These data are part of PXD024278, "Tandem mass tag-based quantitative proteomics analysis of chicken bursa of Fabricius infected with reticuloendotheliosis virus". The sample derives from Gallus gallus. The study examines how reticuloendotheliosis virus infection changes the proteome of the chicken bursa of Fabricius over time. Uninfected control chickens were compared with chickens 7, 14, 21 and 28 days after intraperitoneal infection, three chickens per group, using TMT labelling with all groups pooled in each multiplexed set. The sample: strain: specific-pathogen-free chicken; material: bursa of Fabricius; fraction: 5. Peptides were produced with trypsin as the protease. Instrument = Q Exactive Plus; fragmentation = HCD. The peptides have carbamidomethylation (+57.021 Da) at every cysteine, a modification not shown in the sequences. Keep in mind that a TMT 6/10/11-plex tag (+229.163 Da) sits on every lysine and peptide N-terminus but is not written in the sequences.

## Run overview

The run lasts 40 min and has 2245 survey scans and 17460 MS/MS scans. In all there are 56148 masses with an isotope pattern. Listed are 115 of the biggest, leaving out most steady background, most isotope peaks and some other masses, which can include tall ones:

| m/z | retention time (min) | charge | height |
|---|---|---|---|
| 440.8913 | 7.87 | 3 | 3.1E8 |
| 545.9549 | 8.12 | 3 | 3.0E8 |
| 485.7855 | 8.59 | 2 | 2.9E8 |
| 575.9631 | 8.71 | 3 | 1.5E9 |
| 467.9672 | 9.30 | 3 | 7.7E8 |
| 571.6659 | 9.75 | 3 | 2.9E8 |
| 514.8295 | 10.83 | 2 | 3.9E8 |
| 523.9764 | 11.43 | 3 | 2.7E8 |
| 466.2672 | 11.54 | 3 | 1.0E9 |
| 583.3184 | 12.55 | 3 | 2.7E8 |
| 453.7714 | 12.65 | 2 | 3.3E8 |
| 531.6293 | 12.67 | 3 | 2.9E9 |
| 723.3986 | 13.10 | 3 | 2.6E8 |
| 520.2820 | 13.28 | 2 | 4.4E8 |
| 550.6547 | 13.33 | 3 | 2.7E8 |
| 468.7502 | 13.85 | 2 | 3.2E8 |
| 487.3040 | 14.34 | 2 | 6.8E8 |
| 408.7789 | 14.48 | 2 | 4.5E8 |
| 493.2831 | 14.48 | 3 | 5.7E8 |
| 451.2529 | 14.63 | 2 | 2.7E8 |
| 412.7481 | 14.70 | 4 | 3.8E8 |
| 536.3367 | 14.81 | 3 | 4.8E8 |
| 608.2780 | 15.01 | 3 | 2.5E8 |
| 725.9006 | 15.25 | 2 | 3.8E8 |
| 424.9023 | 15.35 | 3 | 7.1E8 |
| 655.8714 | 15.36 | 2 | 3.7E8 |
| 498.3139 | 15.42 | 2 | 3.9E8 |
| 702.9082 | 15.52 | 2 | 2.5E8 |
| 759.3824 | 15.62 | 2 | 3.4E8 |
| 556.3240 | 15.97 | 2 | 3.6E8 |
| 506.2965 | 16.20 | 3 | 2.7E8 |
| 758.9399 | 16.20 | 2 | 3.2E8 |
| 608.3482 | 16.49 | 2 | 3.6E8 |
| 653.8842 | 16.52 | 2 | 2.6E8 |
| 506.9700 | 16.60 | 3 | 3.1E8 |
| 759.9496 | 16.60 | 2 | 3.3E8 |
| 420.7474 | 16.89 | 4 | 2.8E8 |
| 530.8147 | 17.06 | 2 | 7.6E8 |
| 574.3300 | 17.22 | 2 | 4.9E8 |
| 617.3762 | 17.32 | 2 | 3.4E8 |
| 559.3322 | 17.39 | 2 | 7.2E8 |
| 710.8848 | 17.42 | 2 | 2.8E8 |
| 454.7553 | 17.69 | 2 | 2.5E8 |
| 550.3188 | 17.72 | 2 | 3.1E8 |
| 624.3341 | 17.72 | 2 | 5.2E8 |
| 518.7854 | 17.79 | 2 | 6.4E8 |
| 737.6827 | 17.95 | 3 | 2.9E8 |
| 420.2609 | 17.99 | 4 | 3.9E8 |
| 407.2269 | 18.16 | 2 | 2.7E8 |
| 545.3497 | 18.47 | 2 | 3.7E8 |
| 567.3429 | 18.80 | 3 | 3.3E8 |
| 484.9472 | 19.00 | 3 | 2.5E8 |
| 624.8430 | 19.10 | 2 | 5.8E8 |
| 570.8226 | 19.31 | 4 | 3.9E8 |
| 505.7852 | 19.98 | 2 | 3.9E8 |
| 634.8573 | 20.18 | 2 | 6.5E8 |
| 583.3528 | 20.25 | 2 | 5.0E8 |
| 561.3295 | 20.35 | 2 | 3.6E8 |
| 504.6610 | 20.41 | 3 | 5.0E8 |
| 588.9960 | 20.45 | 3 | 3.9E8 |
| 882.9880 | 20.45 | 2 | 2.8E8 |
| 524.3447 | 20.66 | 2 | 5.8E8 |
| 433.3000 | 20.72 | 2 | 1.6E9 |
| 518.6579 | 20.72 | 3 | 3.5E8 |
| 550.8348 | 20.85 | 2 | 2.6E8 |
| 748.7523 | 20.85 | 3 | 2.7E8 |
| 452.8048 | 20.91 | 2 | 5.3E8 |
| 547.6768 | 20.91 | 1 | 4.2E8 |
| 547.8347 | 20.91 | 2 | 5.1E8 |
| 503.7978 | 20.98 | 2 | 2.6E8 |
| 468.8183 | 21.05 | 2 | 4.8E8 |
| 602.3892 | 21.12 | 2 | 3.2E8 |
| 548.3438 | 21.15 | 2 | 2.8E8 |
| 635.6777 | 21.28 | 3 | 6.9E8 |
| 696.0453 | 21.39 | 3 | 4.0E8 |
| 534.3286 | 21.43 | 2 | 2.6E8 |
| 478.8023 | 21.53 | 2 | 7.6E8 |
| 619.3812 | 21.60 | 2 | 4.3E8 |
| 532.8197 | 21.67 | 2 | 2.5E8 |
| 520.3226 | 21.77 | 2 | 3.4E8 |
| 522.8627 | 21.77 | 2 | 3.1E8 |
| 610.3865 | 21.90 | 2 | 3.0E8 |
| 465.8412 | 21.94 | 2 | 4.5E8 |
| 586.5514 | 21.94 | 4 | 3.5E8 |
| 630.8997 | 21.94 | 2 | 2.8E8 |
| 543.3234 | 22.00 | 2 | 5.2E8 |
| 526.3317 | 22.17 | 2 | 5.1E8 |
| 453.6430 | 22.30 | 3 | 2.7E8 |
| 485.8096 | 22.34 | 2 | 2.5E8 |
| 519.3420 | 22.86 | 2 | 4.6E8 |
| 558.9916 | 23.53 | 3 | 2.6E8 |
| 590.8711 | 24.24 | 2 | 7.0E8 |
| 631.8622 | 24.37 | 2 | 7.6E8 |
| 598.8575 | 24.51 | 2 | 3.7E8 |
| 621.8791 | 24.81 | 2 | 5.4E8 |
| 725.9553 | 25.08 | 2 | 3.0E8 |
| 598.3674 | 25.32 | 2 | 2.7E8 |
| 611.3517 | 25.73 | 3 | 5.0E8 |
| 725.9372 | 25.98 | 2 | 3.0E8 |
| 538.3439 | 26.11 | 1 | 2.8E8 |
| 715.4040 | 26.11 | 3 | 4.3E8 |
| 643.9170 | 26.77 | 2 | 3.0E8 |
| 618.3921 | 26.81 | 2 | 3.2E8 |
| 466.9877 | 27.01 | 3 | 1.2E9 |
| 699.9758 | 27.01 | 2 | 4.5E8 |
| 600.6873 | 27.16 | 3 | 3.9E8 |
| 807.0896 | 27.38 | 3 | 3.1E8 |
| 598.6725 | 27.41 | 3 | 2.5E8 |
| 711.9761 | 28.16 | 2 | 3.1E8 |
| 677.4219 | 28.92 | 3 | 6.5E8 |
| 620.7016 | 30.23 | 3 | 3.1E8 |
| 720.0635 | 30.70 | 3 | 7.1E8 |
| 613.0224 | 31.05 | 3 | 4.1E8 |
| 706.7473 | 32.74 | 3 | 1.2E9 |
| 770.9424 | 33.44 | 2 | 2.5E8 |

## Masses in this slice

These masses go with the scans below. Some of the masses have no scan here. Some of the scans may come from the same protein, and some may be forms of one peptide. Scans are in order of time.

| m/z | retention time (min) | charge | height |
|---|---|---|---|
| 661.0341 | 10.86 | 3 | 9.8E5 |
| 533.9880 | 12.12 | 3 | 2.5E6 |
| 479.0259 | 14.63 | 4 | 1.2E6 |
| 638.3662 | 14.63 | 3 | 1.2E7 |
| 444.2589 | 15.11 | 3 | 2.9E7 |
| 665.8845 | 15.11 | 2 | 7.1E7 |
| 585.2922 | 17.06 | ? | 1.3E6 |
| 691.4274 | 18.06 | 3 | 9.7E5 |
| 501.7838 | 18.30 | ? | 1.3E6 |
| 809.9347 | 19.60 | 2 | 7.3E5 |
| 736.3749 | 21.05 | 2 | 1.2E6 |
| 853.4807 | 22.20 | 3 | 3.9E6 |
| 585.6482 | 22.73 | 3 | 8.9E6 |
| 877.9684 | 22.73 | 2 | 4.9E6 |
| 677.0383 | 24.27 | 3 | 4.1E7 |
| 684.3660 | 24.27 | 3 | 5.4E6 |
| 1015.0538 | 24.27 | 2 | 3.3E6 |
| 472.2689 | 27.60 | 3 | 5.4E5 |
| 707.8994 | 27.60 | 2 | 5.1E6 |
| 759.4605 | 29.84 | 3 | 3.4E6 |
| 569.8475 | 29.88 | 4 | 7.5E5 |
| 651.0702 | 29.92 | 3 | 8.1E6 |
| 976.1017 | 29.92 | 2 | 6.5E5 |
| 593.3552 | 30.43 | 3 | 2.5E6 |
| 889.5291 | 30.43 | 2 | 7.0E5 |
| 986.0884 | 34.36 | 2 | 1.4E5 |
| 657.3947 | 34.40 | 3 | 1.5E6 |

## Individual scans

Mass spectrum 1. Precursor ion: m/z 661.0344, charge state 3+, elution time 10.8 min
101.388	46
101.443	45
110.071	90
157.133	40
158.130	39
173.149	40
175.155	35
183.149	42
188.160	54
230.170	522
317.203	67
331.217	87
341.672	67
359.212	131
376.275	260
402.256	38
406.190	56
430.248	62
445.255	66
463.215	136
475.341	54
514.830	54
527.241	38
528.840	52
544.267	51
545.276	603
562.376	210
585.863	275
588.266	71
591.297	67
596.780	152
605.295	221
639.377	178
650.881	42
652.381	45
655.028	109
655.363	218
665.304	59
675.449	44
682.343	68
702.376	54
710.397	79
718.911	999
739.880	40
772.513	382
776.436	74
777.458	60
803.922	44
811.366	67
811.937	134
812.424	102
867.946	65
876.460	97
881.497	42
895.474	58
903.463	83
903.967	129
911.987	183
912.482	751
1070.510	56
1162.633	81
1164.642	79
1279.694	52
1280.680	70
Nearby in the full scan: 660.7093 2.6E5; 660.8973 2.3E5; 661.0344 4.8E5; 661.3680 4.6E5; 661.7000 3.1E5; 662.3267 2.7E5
Ions assigned:
mz,ion
376.275,y1 +K
475.341,y2 +V
562.376,y3 +S
675.449,y4 +I
772.513,y5 +P
528.840,y7^2+ +QR
585.863,y8^2+ +N
718.911,y10^2+ +HE
776.436,y11^2+ +D
811.937,y12^2+ +A
359.212,b1 +E
430.248,b2 +A
545.276,b3 +D
682.343,b4 +H
341.672,b4^2+
811.366,b5 +E
406.190,b5^2+
463.215,b6^2+ +N
527.241,b7^2+ +Q
605.295,b8^2+ +R
710.397,y10-17^2+
596.780,b8-17^2+
331.217,a1
402.256,a2
655.028,p-18^3+
655.363,p-17^3+
110.071,imm H
230.170,whole tag
Proposed peptide: EADHENQRPISVK, 99%

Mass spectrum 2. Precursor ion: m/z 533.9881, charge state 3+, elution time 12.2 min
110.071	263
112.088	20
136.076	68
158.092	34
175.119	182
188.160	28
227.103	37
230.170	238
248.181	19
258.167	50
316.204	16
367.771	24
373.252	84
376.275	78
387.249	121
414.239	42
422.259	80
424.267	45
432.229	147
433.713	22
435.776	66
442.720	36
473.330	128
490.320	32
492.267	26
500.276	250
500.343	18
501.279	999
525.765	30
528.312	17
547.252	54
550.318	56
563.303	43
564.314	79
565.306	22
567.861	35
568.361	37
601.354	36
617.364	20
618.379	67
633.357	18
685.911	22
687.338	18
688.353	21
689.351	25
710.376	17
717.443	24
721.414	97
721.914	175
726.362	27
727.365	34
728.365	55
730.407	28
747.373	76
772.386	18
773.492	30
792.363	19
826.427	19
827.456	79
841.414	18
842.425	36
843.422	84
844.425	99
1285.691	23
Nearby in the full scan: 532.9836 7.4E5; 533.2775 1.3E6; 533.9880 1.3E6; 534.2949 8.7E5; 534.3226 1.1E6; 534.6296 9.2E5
Ions assigned:
mz,ion
376.275,y1 +K
473.330,y2 +P
633.357,y3 +C
730.407,y4 +P
827.456,y5 +P
414.239,y5^2+
773.492,b3 +GKE
387.249,b3^2+
435.776,b4^2+ +P
564.314,b6^2+ +PC
528.312,p-17^3+
230.170,whole tag
Proposed peptide: GKEPPCPK, 90%
Another precursor seems to contribute: DSDLSHVQNK, charge 3, m/z 534.30; its peaks: b2 432.229, y2 490.320, b3 547.252, y3 618.379, y4 717.443, b5 747.373

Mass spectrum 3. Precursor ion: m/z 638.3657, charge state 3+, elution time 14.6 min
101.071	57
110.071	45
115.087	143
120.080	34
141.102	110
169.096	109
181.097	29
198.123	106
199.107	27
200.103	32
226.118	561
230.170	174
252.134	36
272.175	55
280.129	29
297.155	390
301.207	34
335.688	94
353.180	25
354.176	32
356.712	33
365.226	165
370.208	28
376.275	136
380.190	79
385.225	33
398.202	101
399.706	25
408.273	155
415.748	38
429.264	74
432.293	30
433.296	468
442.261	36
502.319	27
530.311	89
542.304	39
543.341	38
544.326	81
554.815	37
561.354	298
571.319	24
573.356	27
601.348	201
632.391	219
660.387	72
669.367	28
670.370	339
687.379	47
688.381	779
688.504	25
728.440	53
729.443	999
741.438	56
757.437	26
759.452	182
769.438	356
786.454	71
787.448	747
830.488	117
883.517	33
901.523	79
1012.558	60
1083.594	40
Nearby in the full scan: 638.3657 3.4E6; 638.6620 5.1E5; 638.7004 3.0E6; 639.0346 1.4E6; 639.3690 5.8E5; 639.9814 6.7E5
Ions assigned:
mz,ion
376.275,y1 +K
433.296,y2 +G
561.354,y3 +Q
632.391,y4 +A
729.443,y5 +P
365.226,y5^2+
830.488,y6 +T
415.748,y6^2+
901.523,y7 +A
301.207,b1 +A
429.264,b2 +Q
530.311,b3 +T
601.348,b4 +A
688.381,b5 +S
787.448,b6 +V
1012.558,b8 +PQ
1083.594,b9 +A
543.341,y3-18
544.326,y3-17
356.712,y5-17^2+
883.517,y7-18
442.261,y7-18^2+
554.815,y9-18^2+
670.370,b5-18
769.438,b6-18
502.319,a3
573.356,a4
660.387,a5
759.452,a6
141.102,internal PA-28
169.096,internal PA
181.097,internal TP-18
198.123,internal PQ-28
199.107,internal TP
200.103,internal QA
226.118,internal PQ
297.155,internal PQA
354.176,internal PAQG
398.202,internal PQAT
101.071,imm Q
230.170,whole tag
Proposed peptide: AQTASVPQATPAQGK, 99%

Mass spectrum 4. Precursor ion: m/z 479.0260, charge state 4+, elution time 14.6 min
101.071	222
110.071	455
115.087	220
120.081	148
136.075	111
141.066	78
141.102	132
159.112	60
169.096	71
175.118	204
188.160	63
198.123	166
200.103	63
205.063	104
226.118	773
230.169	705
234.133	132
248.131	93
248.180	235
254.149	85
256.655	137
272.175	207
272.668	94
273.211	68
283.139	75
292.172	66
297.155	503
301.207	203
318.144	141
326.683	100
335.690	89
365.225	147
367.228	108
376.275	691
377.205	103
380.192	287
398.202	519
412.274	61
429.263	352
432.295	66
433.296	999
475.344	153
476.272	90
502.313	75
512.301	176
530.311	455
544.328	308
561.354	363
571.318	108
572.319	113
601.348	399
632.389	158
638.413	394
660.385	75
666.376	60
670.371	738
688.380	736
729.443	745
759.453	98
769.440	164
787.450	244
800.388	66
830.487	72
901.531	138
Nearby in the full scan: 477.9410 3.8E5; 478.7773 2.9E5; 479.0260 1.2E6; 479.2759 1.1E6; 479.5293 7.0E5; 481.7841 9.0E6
The same neutral mass as scan 3, in a different charge state and at about the same time. Recurring here: scan 3's y1, y2, y3, y4, y5, y5^2+, y6 and y7.
Ions assigned:
mz,ion
376.275,y1 +K
433.296,y2 +G
561.354,y3 +Q
632.389,y4 +A
729.443,y5 +P
365.225,y5^2+
830.487,y6 +T
901.531,y7 +A
301.207,b1 +A
429.263,b2 +Q
530.311,b3 +T
601.348,b4 +A
688.380,b5 +S
787.450,b6 +V
544.328,y3-17
272.668,y3-17^2+
512.301,b3-18
670.371,b5-18
769.440,b6-18
273.211,a1
502.313,a3
660.385,a5
759.453,a6
141.102,internal PA-28
169.096,internal PA
198.123,internal PQ-28
200.103,internal QA
226.118,internal PQ
297.155,internal PQA
398.202,internal PQAT
101.071,imm Q
230.169,whole tag
Proposed peptide: AQTASVPQATPAQGK, 99%

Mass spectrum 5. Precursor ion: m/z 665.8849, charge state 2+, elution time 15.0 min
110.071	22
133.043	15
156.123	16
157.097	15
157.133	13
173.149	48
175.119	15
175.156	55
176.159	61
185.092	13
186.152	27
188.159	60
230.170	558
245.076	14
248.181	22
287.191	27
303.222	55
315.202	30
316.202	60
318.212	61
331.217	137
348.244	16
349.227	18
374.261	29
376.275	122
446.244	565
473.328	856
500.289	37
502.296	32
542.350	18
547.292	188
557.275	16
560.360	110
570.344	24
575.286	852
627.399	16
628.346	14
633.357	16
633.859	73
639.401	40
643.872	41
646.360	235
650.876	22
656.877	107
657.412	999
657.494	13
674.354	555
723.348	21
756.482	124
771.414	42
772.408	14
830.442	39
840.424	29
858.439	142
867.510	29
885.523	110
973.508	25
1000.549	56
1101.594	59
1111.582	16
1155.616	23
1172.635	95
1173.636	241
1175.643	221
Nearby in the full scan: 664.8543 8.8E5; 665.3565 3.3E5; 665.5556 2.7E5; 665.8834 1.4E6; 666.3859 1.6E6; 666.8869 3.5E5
Ions assigned:
mz,ion
376.275,y1 +K
473.328,y2 +P
560.360,y3 +S
657.412,y4 +P
756.482,y5 +V
885.523,y6 +E
1000.549,y7 +D
331.217,b1 +T
446.244,b2 +D
575.286,b3 +E
674.354,b4 +V
771.414,b5 +P
858.439,b6 +S
542.350,y3-18
639.401,y4-18
867.510,y6-18
557.275,b3-18
840.424,b6-18
303.222,a1
547.292,a3
646.360,a4
830.442,a6
656.877,p-18^2+
157.097,internal PS-28
185.092,internal PS
245.076,internal DE
230.170,whole tag
Proposed peptide: TDEVPSPK, 99%

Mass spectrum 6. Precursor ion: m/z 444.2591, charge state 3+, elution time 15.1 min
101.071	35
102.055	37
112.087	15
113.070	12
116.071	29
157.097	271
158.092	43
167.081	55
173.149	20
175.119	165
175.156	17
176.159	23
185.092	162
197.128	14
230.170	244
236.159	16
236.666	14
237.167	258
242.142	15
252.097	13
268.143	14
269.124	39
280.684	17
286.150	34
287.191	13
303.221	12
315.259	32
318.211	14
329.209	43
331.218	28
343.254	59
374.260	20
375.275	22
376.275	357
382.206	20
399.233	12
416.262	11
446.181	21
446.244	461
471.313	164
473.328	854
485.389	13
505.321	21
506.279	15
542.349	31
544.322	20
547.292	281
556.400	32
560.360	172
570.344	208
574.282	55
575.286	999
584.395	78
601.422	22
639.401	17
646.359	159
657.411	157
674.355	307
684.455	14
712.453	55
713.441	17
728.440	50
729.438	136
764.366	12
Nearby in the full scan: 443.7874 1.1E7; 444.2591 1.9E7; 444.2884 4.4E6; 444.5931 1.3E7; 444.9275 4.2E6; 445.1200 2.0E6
The same neutral mass as scan 5, at another charge and at about the same time. The peaks in common include that scan's b1, b2, b3, b4, y1, y2, y3 and y4.
Ions assigned:
mz,ion
376.275,y1 +K
473.328,y2 +P
237.167,y2^2+
560.360,y3 +S
280.684,y3^2+
657.411,y4 +P
329.209,y4^2+
331.218,b1 +T
446.244,b2 +D
575.286,b3 +E
674.355,b4 +V
542.349,y3-18
639.401,y4-18
303.221,a1
547.292,a3
646.359,a4
157.097,internal PS-28
167.081,internal PS-18
185.092,internal PS
197.128,internal VP
102.055,imm E
230.170,whole tag
Proposed peptide: TDEVPSPK, 99%

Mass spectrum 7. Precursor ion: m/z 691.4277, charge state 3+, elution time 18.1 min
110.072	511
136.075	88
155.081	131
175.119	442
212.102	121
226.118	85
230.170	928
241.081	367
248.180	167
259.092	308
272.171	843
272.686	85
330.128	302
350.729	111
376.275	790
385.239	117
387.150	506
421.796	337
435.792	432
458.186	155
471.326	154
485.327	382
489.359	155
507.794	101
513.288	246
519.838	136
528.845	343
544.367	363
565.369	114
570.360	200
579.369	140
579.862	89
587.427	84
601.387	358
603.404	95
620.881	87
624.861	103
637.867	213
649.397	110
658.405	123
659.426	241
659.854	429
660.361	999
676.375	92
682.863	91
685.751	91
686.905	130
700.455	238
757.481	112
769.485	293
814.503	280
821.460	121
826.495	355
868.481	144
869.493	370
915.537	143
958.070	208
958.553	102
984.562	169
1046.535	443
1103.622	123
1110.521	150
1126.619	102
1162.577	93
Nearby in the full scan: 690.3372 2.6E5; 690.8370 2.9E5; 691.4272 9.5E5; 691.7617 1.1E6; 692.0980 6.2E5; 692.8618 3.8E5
Ions assigned:
mz,ion
376.275,y1 +K
489.359,y2 +L
603.404,y3 +N
700.455,y4 +P
350.729,y4^2+
757.481,y5 +G
814.503,y6 +G
915.537,y7 +T
1103.622,y9 +ST
587.427,b1 +K
435.792,b4^2+ +SPV
485.327,b5^2+ +V
528.845,b6^2+ +S
579.369,b7^2+ +T
658.405,b9^2+ +TG
686.905,b10^2+ +G
519.838,b6-18^2+
570.360,b7-18^2+
620.881,b8-18^2+
649.397,b9-18^2+
685.751,p-17^3+
212.102,internal GGP
230.170,whole tag
Proposed peptide: KSPVVSTTGGPNLK, 99%

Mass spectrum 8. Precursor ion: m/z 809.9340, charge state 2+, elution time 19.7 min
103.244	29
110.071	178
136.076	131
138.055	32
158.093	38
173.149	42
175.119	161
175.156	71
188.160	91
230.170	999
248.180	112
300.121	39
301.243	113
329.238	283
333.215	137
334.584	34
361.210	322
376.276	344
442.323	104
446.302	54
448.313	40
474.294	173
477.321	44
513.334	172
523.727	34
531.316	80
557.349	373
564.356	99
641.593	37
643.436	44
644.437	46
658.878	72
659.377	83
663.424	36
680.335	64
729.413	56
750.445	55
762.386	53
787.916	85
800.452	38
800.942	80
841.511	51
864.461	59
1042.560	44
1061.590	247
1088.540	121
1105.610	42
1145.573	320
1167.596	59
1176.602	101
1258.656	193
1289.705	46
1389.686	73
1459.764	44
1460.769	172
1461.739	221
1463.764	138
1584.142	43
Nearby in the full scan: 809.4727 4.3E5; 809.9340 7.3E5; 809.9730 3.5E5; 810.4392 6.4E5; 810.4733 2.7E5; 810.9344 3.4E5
Ions assigned:
mz,ion
175.119,y1 +R
762.386,y7
1088.540,y10 +PTQ
1145.573,y11 +G
1258.656,y12 +I
361.210,b1 +M
474.294,b2 +I
531.316,b3 +G
729.413,b5 +PT
1042.560,b8 +QGQ
158.093,y1-17
333.215,a1
446.302,a2
230.170,whole tag
Proposed peptide: MIGPTQGQMTVAR, 95%

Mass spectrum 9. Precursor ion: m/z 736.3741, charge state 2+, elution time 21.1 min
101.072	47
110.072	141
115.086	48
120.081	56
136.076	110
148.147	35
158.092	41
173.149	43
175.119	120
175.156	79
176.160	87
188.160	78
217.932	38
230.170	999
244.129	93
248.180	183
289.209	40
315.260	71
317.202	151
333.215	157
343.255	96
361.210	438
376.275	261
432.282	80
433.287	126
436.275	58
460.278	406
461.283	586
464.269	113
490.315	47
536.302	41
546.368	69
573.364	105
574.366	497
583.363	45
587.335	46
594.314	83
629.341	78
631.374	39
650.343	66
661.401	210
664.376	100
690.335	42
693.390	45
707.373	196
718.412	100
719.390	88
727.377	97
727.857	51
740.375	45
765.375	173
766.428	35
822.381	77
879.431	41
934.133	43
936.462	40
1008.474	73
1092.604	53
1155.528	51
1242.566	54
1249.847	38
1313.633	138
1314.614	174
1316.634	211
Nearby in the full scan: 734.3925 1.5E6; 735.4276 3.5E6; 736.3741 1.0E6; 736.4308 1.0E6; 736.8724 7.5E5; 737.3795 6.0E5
Ions assigned:
mz,ion
376.275,y1 +K
536.302,y2 +C
707.373,y4 +NG
1008.474,y6 +WD
1155.528,y7 +F
317.202,b1 +S
464.269,b2 +F
650.343,b3 +W
765.375,b4 +D
879.431,b5 +N
690.335,y4-17
289.209,a1
436.275,a2
727.377,p-18^2+
727.857,p-17^2+
120.081,imm F
230.170,whole tag
Proposed peptide: SFWDNGCK, 99%

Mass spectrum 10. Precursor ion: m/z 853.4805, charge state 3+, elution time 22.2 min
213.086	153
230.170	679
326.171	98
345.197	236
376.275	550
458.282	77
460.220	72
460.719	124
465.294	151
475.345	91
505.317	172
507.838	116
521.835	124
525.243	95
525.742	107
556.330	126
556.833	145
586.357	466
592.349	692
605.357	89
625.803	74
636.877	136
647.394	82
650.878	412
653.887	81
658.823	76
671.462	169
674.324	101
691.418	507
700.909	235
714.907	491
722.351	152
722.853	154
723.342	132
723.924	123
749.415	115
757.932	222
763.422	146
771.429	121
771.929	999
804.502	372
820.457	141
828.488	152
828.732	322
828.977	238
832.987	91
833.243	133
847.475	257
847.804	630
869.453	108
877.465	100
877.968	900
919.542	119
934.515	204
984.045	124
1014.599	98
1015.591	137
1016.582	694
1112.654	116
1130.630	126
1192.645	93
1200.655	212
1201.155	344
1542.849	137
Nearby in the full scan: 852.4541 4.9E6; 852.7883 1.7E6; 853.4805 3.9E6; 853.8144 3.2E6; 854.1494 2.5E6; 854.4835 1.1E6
Ions assigned:
mz,ion
376.275,y1 +K
505.317,y2 +E
592.349,y3 +S
691.418,y4 +V
804.502,y5 +I
1016.582,y7 +PD
1130.630,y8 +N
345.197,b1 +D
458.282,b2 +I
465.294,b4^2+ +NK
521.835,b5^2+ +L
586.357,b6^2+ +E
650.878,b7^2+ +E
714.907,b8^2+ +Q
1542.849,b9 +N
771.929,b9^2+
820.457,b10^2+ +P
877.968,b11^2+ +D
934.515,b12^2+ +I
984.045,b13^2+ +V
763.422,b9-17^2+
869.453,b11-17^2+
847.475,p-18^3+
847.804,p-17^3+
213.086,internal PD
326.171,internal PDI
230.170,whole tag
Proposed peptide: DINKLEEQNPDIVSEK, 99%

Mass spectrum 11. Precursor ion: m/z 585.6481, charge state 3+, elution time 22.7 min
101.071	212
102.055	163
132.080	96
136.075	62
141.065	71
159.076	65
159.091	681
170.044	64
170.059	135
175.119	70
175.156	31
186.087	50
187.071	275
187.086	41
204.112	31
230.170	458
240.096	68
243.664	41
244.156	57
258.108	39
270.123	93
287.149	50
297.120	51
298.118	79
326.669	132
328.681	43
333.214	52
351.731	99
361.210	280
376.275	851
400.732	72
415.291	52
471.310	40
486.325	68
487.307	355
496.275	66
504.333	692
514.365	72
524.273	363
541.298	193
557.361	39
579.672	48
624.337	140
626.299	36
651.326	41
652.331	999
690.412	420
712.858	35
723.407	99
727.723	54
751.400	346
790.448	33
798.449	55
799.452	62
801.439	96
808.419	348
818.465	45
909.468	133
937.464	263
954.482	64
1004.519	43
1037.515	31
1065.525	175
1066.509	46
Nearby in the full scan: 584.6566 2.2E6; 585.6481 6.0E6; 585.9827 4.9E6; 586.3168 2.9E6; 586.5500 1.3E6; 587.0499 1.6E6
Ions assigned:
mz,ion
376.275,y1 +K
504.333,y2 +Q
690.412,y3 +W
818.465,y4 +Q
361.210,b1 +M
524.273,b2 +Y
652.331,b3 +Q
751.400,b4 +V
808.419,b5 +G
937.464,b6 +E
1065.525,b7 +Q
486.325,y2-18
487.307,y2-17
244.156,y2-17^2+
801.439,y4-17
333.214,a1
496.275,a2
624.337,a3
723.407,a4
909.468,a6
159.076,internal GE-28
187.071,internal GE
240.096,internal EQ-18
258.108,internal EQ
101.071,imm Q
102.055,imm E
136.075,imm Y
159.091,imm W
230.170,whole tag
Proposed peptide: MYQVGEQWQK, 99%

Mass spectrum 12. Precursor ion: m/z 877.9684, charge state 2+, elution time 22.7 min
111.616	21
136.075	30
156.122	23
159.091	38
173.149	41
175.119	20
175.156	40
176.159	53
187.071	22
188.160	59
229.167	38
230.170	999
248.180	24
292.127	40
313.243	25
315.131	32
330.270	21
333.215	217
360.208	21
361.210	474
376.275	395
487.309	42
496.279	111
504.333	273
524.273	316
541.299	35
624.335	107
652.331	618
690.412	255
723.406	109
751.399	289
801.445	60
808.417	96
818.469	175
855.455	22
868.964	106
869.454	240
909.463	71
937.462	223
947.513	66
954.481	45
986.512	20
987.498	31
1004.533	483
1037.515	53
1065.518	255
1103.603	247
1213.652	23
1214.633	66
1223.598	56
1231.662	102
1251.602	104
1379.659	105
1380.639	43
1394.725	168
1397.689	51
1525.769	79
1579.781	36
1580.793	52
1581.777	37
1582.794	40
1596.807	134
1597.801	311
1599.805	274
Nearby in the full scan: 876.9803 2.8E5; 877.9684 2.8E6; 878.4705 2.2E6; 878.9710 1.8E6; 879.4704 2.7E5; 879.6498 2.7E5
Same neutral mass as scan 11, in a different charge state and at about the same time. Shared peaks include scan 11's b4, b5, b6, b7, y1, y2, y3 and y4.
Ions assigned:
mz,ion
376.275,y1 +K
504.333,y2 +Q
690.412,y3 +W
818.469,y4 +Q
947.513,y5 +E
1004.533,y6 +G
1103.603,y7 +V
1231.662,y8 +Q
1394.725,y9 +Y
361.210,b1 +M
524.273,b2 +Y
652.331,b3 +Q
751.399,b4 +V
808.417,b5 +G
937.462,b6 +E
1065.518,b7 +Q
1251.602,b8 +W
1379.659,b9 +Q
487.309,y2-17
801.445,y4-17
987.498,y6-17
1213.652,y8-18
1214.633,y8-17
333.215,a1
496.279,a2
624.335,a3
723.406,a4
909.463,a6
1223.598,a8
868.964,p-18^2+
869.454,p-17^2+
187.071,internal GE
292.127,internal YQ
315.131,internal GEQ
136.075,imm Y
159.091,imm W
230.170,whole tag
Proposed peptide: MYQVGEQWQK, 99%

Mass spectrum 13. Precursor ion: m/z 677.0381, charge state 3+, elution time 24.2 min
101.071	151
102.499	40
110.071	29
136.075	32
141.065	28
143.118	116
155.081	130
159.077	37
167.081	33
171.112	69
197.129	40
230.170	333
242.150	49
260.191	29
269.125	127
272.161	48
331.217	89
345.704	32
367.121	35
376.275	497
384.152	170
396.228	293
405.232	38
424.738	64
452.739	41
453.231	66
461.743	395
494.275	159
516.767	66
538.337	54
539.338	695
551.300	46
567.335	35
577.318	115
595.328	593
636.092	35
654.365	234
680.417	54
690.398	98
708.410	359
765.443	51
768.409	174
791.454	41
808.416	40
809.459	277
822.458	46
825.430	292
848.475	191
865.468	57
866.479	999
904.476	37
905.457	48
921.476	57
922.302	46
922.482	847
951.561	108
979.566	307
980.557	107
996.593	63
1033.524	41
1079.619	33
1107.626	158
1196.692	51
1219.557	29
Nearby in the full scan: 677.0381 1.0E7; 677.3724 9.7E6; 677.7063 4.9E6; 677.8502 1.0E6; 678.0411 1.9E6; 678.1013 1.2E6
Ions assigned:
mz,ion
376.275,y1 +K
539.338,y2 +Y
654.365,y3 +D
768.409,y4 +N
825.430,y5 +G
922.482,y6 +P
461.743,y6^2+
331.217,b1 +T
494.275,b2 +Y
595.328,b3 +T
708.410,b4 +I
809.459,b5 +T
866.479,b6 +G
979.566,b7 +L
1107.626,b8 +Q
904.476,y6-18
905.457,y6-17
452.739,y6-18^2+
453.231,y6-17^2+
516.767,y7-18^2+
577.318,b3-18
690.398,b4-18
791.454,b5-18
848.475,b6-18
567.335,a3
680.417,a4
141.065,internal TG-18
143.118,internal GL-28
155.081,internal PG
159.077,internal TG
171.112,internal GL
242.150,internal LQ
269.125,internal PGN
272.161,internal ITG
384.152,internal PGND
101.071,imm Q
136.075,imm Y
230.170,whole tag
Proposed peptide: TYTITGLQPGNDYK, 99%

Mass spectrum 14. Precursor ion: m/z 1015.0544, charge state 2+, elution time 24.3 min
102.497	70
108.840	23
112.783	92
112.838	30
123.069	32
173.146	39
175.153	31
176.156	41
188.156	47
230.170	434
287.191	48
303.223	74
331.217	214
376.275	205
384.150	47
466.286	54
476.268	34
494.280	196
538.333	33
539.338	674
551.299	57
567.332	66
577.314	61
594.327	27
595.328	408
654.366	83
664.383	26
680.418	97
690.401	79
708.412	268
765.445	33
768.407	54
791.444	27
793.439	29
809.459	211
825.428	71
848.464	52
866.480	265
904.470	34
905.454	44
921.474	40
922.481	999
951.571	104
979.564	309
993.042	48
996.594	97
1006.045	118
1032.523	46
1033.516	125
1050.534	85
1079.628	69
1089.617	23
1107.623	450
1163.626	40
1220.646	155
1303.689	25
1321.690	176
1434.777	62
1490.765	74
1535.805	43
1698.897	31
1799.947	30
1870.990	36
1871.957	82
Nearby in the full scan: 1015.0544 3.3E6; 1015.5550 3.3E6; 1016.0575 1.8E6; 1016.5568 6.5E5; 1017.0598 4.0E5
The same neutral mass as scan 13, in a different charge state and at about the same time. Recurring here: that scan's b7, b8, y1, y2, y3, y4, y5 and y6.
Ions assigned:
mz,ion
376.275,y1 +K
539.338,y2 +Y
654.366,y3 +D
768.407,y4 +N
825.428,y5 +G
922.481,y6 +P
1050.534,y7 +Q
1163.626,y8 +L
1220.646,y9 +G
1321.690,y10 +T
1434.777,y11 +I
1698.897,y13 +YT
331.217,b1 +T
494.280,b2 +Y
595.328,b3 +T
708.412,b4 +I
809.459,b5 +T
866.480,b6 +G
979.564,b7 +L
1107.623,b8 +Q
1490.765,b12
904.470,y6-18
905.454,y6-17
1032.523,y7-18
1033.516,y7-17
1303.689,y10-18
476.268,b2-18
577.314,b3-18
690.401,b4-18
791.444,b5-18
848.464,b6-18
1089.617,b8-18
303.223,a1
466.286,a2
567.332,a3
680.418,a4
951.571,a7
1079.628,a8
1006.045,p-18^2+
384.150,internal PGND
230.170,whole tag
Proposed peptide: TYTITGLQPGNDYK, 99%

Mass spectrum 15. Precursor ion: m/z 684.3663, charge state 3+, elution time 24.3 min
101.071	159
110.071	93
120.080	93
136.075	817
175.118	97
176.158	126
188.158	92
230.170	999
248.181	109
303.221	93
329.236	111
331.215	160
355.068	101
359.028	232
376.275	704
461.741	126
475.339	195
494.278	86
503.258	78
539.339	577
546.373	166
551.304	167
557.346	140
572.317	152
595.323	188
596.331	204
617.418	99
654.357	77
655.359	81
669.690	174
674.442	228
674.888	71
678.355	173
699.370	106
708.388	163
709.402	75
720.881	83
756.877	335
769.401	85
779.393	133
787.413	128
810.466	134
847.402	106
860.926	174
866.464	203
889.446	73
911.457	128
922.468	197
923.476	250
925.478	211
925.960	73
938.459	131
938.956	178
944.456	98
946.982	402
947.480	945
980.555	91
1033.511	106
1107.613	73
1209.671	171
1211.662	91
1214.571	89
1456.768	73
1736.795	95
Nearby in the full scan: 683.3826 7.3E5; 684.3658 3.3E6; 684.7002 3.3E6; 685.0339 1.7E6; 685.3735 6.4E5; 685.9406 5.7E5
Compared with scan 14, the neutral mass is about 21.98 Da heavier. Shared peaks include that scan's b1, b2, b3, b6, b8, y1 and y2. Shifted by that mass: scan 14's y5 to 847.402, y6 to 944.456, y11 to 1456.768.
Ions assigned:
mz,ion
376.275,y1 +K
539.339,y2 +Y
847.402,y5 +GND[Cation:Na]
944.456,y6 +P
1456.768,y11
779.393,y12^2+ +T
860.926,y13^2+ +Y
331.215,b1 +T
494.278,b2 +Y
595.323,b3 +T
866.464,b6 +ITG
1107.613,b8 +LQ
303.221,a1
678.355,p-18^3+
101.071,imm Q
136.075,imm Y
230.170,whole tag
Proposed peptide: TYTITGLQPGNDYK with a sodium ion in place of a proton (+21.982 Da) (unlocalised), 90%

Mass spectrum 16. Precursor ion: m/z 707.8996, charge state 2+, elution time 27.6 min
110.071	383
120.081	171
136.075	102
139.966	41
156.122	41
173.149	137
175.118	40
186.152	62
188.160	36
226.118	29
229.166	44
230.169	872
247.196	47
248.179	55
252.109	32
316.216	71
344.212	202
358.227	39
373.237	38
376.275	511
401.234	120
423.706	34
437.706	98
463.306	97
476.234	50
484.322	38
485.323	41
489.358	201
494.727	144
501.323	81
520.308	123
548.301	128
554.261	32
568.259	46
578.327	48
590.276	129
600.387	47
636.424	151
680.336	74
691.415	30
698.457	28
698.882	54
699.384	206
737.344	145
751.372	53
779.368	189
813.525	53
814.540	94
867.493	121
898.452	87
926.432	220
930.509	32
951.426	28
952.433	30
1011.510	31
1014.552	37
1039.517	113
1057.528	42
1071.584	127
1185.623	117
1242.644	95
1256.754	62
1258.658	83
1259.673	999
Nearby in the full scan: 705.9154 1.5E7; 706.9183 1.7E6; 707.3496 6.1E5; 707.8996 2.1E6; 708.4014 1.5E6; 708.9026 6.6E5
Ions assigned:
mz,ion
376.275,y1 +K
489.358,y2 +L
636.424,y3 +F
867.493,y5 +CA
1014.552,y6 +F
1071.584,y7 +G
344.212,b1 +N
401.234,b2 +G
548.301,b3 +F
779.368,b5 +CA
926.432,b6 +F
1039.517,b7 +L
316.216,a1
373.237,a2
520.308,a3
751.372,a5
699.384,p-17^2+
120.081,imm F
230.169,whole tag
Proposed peptide: NGFCAFLK, 99%

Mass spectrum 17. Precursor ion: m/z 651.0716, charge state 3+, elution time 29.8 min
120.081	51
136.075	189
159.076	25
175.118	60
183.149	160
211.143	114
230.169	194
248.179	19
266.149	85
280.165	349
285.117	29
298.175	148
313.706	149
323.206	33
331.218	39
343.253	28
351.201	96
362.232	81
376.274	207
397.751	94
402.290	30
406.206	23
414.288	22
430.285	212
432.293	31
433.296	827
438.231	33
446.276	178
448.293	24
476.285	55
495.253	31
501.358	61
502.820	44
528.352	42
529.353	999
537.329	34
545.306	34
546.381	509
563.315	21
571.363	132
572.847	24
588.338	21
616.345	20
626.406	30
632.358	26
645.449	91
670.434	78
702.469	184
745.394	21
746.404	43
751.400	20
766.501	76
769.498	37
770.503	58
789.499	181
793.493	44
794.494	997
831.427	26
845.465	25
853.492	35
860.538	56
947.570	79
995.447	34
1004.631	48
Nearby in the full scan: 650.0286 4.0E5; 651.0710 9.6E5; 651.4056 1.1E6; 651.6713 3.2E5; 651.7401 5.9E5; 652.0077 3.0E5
Ions assigned:
mz,ion
376.274,y1 +K
433.296,y2 +G
546.381,y3 +L
645.449,y4 +V
702.469,y5 +G
789.499,y6 +S
860.538,y7 +A
947.570,y8 +S
331.218,b1 +T
430.285,b2 +V
529.353,b3 +V
626.406,b4 +P
794.494,b6 +PA
1004.631,b8 +PL
402.290,a2
501.358,a3
766.501,a6
159.076,internal SA
183.149,internal PL-28
211.143,internal PL
266.149,internal PPA
280.165,internal PLS-18
298.175,internal PLS
476.285,internal PPAPL
563.315,internal PPAPLS
230.169,whole tag
Proposed peptide: TVVPPAPLSASGVLGK, 99%

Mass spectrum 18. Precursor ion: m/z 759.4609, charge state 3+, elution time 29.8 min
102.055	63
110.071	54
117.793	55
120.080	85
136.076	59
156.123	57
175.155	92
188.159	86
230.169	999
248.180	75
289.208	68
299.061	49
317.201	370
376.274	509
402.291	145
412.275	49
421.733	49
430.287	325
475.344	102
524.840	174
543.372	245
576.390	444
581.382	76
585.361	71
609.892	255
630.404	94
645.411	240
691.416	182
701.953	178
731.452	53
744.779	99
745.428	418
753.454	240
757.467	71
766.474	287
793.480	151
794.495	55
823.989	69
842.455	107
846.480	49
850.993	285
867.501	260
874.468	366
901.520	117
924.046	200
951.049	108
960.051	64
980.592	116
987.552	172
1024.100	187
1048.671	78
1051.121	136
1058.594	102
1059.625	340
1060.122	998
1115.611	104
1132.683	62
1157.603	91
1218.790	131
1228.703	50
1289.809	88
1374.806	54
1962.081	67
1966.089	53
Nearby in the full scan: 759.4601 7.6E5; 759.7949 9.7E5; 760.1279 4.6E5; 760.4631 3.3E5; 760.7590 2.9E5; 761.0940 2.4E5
Ions assigned:
mz,ion
376.274,y1 +K
475.344,y2 +V
576.390,y3 +T
691.416,y4 +D
1048.671,y5 +K
524.840,y5^2+
581.382,y6^2+ +L
1218.790,y7 +G
609.892,y7^2+
1289.809,y8 +A
645.411,y8^2+
701.953,y9^2+ +I
766.474,y10^2+ +E
823.989,y11^2+ +D
867.501,y12^2+ +S
924.046,y13^2+ +L
980.592,y14^2+ +I
317.201,b1 +S
430.287,b2 +I
543.372,b3 +L
630.404,b4 +S
745.428,b5 +D
874.468,b6 +E
987.552,b7 +I
1058.594,b8 +A
1115.611,b9 +G
1228.703,b10 +L
793.480,b11^2+ +K
850.993,b12^2+ +D
901.520,b13^2+ +T
951.049,b14^2+ +V
757.467,y10-18^2+
412.275,b2-18
289.208,a1
402.291,a2
846.480,a6
753.454,p-18^3+
102.055,imm E
230.169,whole tag
Proposed peptide: SILSDEIAGLKDTVK, 99%

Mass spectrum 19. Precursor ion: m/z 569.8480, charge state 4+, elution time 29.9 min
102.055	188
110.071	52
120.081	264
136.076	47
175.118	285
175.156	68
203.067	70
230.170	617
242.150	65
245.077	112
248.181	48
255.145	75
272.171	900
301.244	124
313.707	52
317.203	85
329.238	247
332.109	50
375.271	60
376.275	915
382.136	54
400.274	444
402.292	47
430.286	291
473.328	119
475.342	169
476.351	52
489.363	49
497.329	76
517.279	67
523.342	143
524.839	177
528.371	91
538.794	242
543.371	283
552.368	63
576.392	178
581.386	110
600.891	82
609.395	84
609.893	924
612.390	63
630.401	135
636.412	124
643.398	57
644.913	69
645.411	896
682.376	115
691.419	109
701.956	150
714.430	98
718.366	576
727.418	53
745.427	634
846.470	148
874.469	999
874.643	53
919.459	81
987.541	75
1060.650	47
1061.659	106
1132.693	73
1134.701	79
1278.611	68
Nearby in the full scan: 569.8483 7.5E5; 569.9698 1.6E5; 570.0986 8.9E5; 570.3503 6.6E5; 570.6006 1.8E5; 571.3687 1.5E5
The same neutral mass as scan 18, in a different charge state and at about the same time. The peaks in common include that scan's y2, y3, y4, y5^2+, y6^2+, y7^2+, y8^2+ and y9^2+.
Ions assigned:
mz,ion
376.275,y1 +K
475.342,y2 +V
576.392,y3 +T
691.419,y4 +D
524.839,y5^2+ +K
581.386,y6^2+ +L
609.893,y7^2+ +G
645.411,y8^2+ +A
701.956,y9^2+ +I
317.203,b1 +S
430.286,b2 +I
543.371,b3 +L
630.401,b4 +S
745.427,b5 +D
874.469,b6 +E
600.891,y7-18^2+
636.412,y8-18^2+
612.390,b4-18
727.418,b5-18
402.292,a2
846.470,a6
203.067,internal SD
242.150,internal IAG
245.077,internal DE
332.109,internal SDE
528.371,internal GLK
643.398,internal GLKD
102.055,imm E
230.170,whole tag
Proposed peptide: SILSDEIAGLKDTVK, 99%

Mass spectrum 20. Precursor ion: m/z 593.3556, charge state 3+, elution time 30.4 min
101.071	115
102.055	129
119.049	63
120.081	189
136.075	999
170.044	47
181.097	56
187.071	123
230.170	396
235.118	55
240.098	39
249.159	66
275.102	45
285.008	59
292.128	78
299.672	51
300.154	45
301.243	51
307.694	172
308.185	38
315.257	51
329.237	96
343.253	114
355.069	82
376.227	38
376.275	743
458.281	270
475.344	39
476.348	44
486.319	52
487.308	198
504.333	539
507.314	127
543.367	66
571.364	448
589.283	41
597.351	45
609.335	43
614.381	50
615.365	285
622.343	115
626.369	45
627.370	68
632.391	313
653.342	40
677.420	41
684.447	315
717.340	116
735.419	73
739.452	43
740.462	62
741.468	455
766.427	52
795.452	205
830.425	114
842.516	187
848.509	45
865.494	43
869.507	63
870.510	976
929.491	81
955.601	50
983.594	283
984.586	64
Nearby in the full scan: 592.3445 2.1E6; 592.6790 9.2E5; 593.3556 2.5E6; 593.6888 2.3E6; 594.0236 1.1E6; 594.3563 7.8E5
Ions assigned:
mz,ion
376.275,y1 +K
504.333,y2 +Q
632.391,y3 +Q
795.452,y4 +Y
329.237,b1 +V
458.281,b2 +E
571.364,b3 +I
684.447,b4 +L
741.468,b5 +G
870.510,b6 +E
983.594,b7 +L
486.319,y2-18
487.308,y2-17
614.381,y3-18
615.365,y3-17
308.185,y3-17^2+
301.243,a1
543.367,a3
842.516,a6
955.601,a7
187.071,internal GE
292.128,internal YQ
300.154,internal LGE
101.071,imm Q
102.055,imm E
136.075,imm Y
230.170,whole tag
Proposed peptide: VEILGELYQQK, 99%

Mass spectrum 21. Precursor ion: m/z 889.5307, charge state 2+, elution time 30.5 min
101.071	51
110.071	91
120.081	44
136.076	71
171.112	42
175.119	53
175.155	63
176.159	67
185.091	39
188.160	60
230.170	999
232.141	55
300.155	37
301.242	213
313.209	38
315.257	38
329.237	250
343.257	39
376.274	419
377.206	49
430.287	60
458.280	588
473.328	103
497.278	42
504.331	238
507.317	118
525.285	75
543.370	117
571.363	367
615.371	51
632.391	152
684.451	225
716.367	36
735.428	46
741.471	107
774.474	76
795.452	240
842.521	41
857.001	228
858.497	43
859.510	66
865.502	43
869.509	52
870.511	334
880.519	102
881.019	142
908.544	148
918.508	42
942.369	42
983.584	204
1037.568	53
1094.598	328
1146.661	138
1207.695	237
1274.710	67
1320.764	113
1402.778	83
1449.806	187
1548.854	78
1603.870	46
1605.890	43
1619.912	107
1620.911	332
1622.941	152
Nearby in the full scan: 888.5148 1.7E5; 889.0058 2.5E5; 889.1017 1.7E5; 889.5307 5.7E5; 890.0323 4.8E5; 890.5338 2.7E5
Same neutral mass as scan 20, in a different charge state and at about the same time. Recurring here: that scan's b4, b5, b6, b7, y1, y2, y3 and y4.
Ions assigned:
mz,ion
376.274,y1 +K
504.331,y2 +Q
632.391,y3 +Q
795.452,y4 +Y
908.544,y5 +L
1037.568,y6 +E
1094.598,y7 +G
1207.695,y8 +L
1320.764,y9 +I
1449.806,y10 +E
329.237,b1 +V
458.280,b2 +E
571.363,b3 +I
684.451,b4 +L
741.471,b5 +G
870.511,b6 +E
983.584,b7 +L
1146.661,b8 +Y
1274.710,b9 +Q
1402.778,b10 +Q
615.371,y3-17
301.242,a1
430.287,a2
543.370,a3
880.519,p-18^2+
881.019,p-17^2+
171.112,internal LG
300.155,internal LGE
101.071,imm Q
136.076,imm Y
230.170,whole tag
Proposed peptide: VEILGELYQQK, 99%

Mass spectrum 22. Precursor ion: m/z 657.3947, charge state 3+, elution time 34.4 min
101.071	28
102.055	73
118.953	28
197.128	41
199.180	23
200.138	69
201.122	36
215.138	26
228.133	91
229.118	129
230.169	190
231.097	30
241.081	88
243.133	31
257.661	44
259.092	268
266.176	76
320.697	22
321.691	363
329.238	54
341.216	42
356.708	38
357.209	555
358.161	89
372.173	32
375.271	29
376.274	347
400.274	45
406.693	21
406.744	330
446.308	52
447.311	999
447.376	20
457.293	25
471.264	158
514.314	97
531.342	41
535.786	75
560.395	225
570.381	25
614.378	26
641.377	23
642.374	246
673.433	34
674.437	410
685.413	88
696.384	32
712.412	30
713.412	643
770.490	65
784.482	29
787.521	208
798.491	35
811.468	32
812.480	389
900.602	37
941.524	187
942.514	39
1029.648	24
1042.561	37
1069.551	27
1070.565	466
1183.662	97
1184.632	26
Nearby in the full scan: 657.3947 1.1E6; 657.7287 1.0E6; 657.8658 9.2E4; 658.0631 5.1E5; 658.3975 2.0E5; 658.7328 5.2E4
Ions assigned:
mz,ion
376.274,y1 +K
447.311,y2 +A
560.395,y3 +I
674.437,y4 +N
787.521,y5 +L
900.602,y6 +I
1029.648,y7 +E
329.238,b1 +V
400.274,b2 +A
514.314,b3 +N
642.374,b4 +Q
713.412,b5 +A
812.480,b6 +V
941.524,b7 +E
1070.565,b8 +E
770.490,y5-17
696.384,b5-17
614.378,a4
685.413,a5
784.482,a6
200.138,internal LN-28
201.122,internal VE-28
215.138,internal EI-28
228.133,internal LN
229.118,internal VE
231.097,internal EE-28
241.081,internal EE-18
243.133,internal EI
259.092,internal EE
341.216,internal ILN
358.161,internal VEE
372.173,internal EEI
101.071,imm Q
102.055,imm E
230.169,whole tag
Proposed peptide: VANQAVEEILNIAK, 99%

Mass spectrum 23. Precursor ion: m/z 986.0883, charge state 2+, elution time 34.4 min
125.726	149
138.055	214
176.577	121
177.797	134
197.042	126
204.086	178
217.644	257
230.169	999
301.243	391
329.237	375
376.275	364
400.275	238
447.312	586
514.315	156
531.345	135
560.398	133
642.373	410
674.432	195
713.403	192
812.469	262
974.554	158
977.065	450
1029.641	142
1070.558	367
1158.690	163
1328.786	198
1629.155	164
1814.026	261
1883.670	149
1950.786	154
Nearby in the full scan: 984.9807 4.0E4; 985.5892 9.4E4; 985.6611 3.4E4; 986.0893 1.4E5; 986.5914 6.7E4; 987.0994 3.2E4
Ions assigned:
mz,ion
376.275,y1 +K
447.312,y2 +A
560.398,y3 +I
674.432,y4 +N
1029.641,y7 +EIL
1158.690,y8 +E
1328.786,y10 +AV
329.237,b1 +V
400.275,b2 +A
514.315,b3 +N
642.373,b4 +Q
713.403,b5 +A
812.469,b6 +V
1070.558,b8 +EE
301.243,a1
977.065,p-17^2+
230.169,whole tag
Proposed peptide: VANQAVEEILNIAK picked at isotope +1, 99%

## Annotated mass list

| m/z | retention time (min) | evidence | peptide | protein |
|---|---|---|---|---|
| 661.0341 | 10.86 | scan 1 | EADHENQRPISVK | MIA3 |
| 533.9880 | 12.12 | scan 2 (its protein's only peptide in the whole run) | GKEPPCPK | ZNF330 (rests on one peptide) |
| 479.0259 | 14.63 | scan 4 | AQTASVPQATPAQGK | FN1 |
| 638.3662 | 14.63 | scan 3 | AQTASVPQATPAQGK | FN1 |
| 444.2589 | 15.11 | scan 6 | TDEVPSPK | FN1 |
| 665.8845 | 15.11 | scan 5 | TDEVPSPK | FN1 |
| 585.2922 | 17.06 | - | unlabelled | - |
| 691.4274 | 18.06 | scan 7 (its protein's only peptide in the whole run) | KSPVVSTTGGPNLK | PMS2 (rests on one peptide) |
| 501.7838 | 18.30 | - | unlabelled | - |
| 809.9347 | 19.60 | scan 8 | MIGPTQGQMTVAR | JAK1 |
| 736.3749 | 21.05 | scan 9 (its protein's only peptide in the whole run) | SFWDNGCK | SULT1B (rests on one peptide) |
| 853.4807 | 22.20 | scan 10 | DINKLEEQNPDIVSEK | JAK1 |
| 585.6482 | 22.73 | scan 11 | MYQVGEQWQK | FN1 |
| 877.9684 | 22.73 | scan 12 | MYQVGEQWQK | FN1 |
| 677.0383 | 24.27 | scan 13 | TYTITGLQPGNDYK | FN1 |
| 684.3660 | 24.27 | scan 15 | TYTITGLQPGNDYK with a sodium ion in place of a proton (+21.982 Da) (unlocalised) | FN1 |
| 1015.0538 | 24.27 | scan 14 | TYTITGLQPGNDYK | FN1 |
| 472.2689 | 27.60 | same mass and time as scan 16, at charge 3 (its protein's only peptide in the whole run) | NGFCAFLK | Gallinacin-1 alpha (P46157) (rests on one peptide) |
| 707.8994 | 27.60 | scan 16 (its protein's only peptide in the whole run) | NGFCAFLK | Gallinacin-1 alpha (P46157) (rests on one peptide) |
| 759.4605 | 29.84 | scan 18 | SILSDEIAGLKDTVK | MIA3 |
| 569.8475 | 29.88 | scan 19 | SILSDEIAGLKDTVK | MIA3 |
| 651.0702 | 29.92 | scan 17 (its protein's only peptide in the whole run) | TVVPPAPLSASGVLGK | LIG1 (rests on one peptide) |
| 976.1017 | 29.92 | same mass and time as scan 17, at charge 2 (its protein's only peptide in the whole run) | TVVPPAPLSASGVLGK | LIG1 (rests on one peptide) |
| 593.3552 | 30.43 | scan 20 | VEILGELYQQK | MIA3 |
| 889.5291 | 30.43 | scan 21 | VEILGELYQQK | MIA3 |
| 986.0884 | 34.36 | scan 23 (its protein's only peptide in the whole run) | VANQAVEEILNIAK picked at isotope +1 | NADK2 (rests on one peptide) |
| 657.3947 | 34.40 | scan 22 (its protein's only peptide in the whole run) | VANQAVEEILNIAK | NADK2 (rests on one peptide) |

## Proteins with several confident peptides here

- Scans 1, 18, 19, 20 and 21: 3 peptides of Transport and Golgi organization protein 1 homolog (MIA3, A0A8V0YZN6). These scans cover residues 639-651, 1336-1350 and 1601-1611 of its 1994 residues.
- Scans 3, 4, 5, 6, 11, 12, 13, 14 and 15: 4 peptides of Fibronectin (FN1, P11722). These scans cover residues 37-51, 908-915, 1963-1976 and 2397-2406 of its 2483 residues.
- Scans 8 and 10: 2 peptides of Tyrosine-protein kinase (JAK1, A0A8V0ZSN8). These scans cover residues 838-853 and 1085-1097 of its 1163 residues.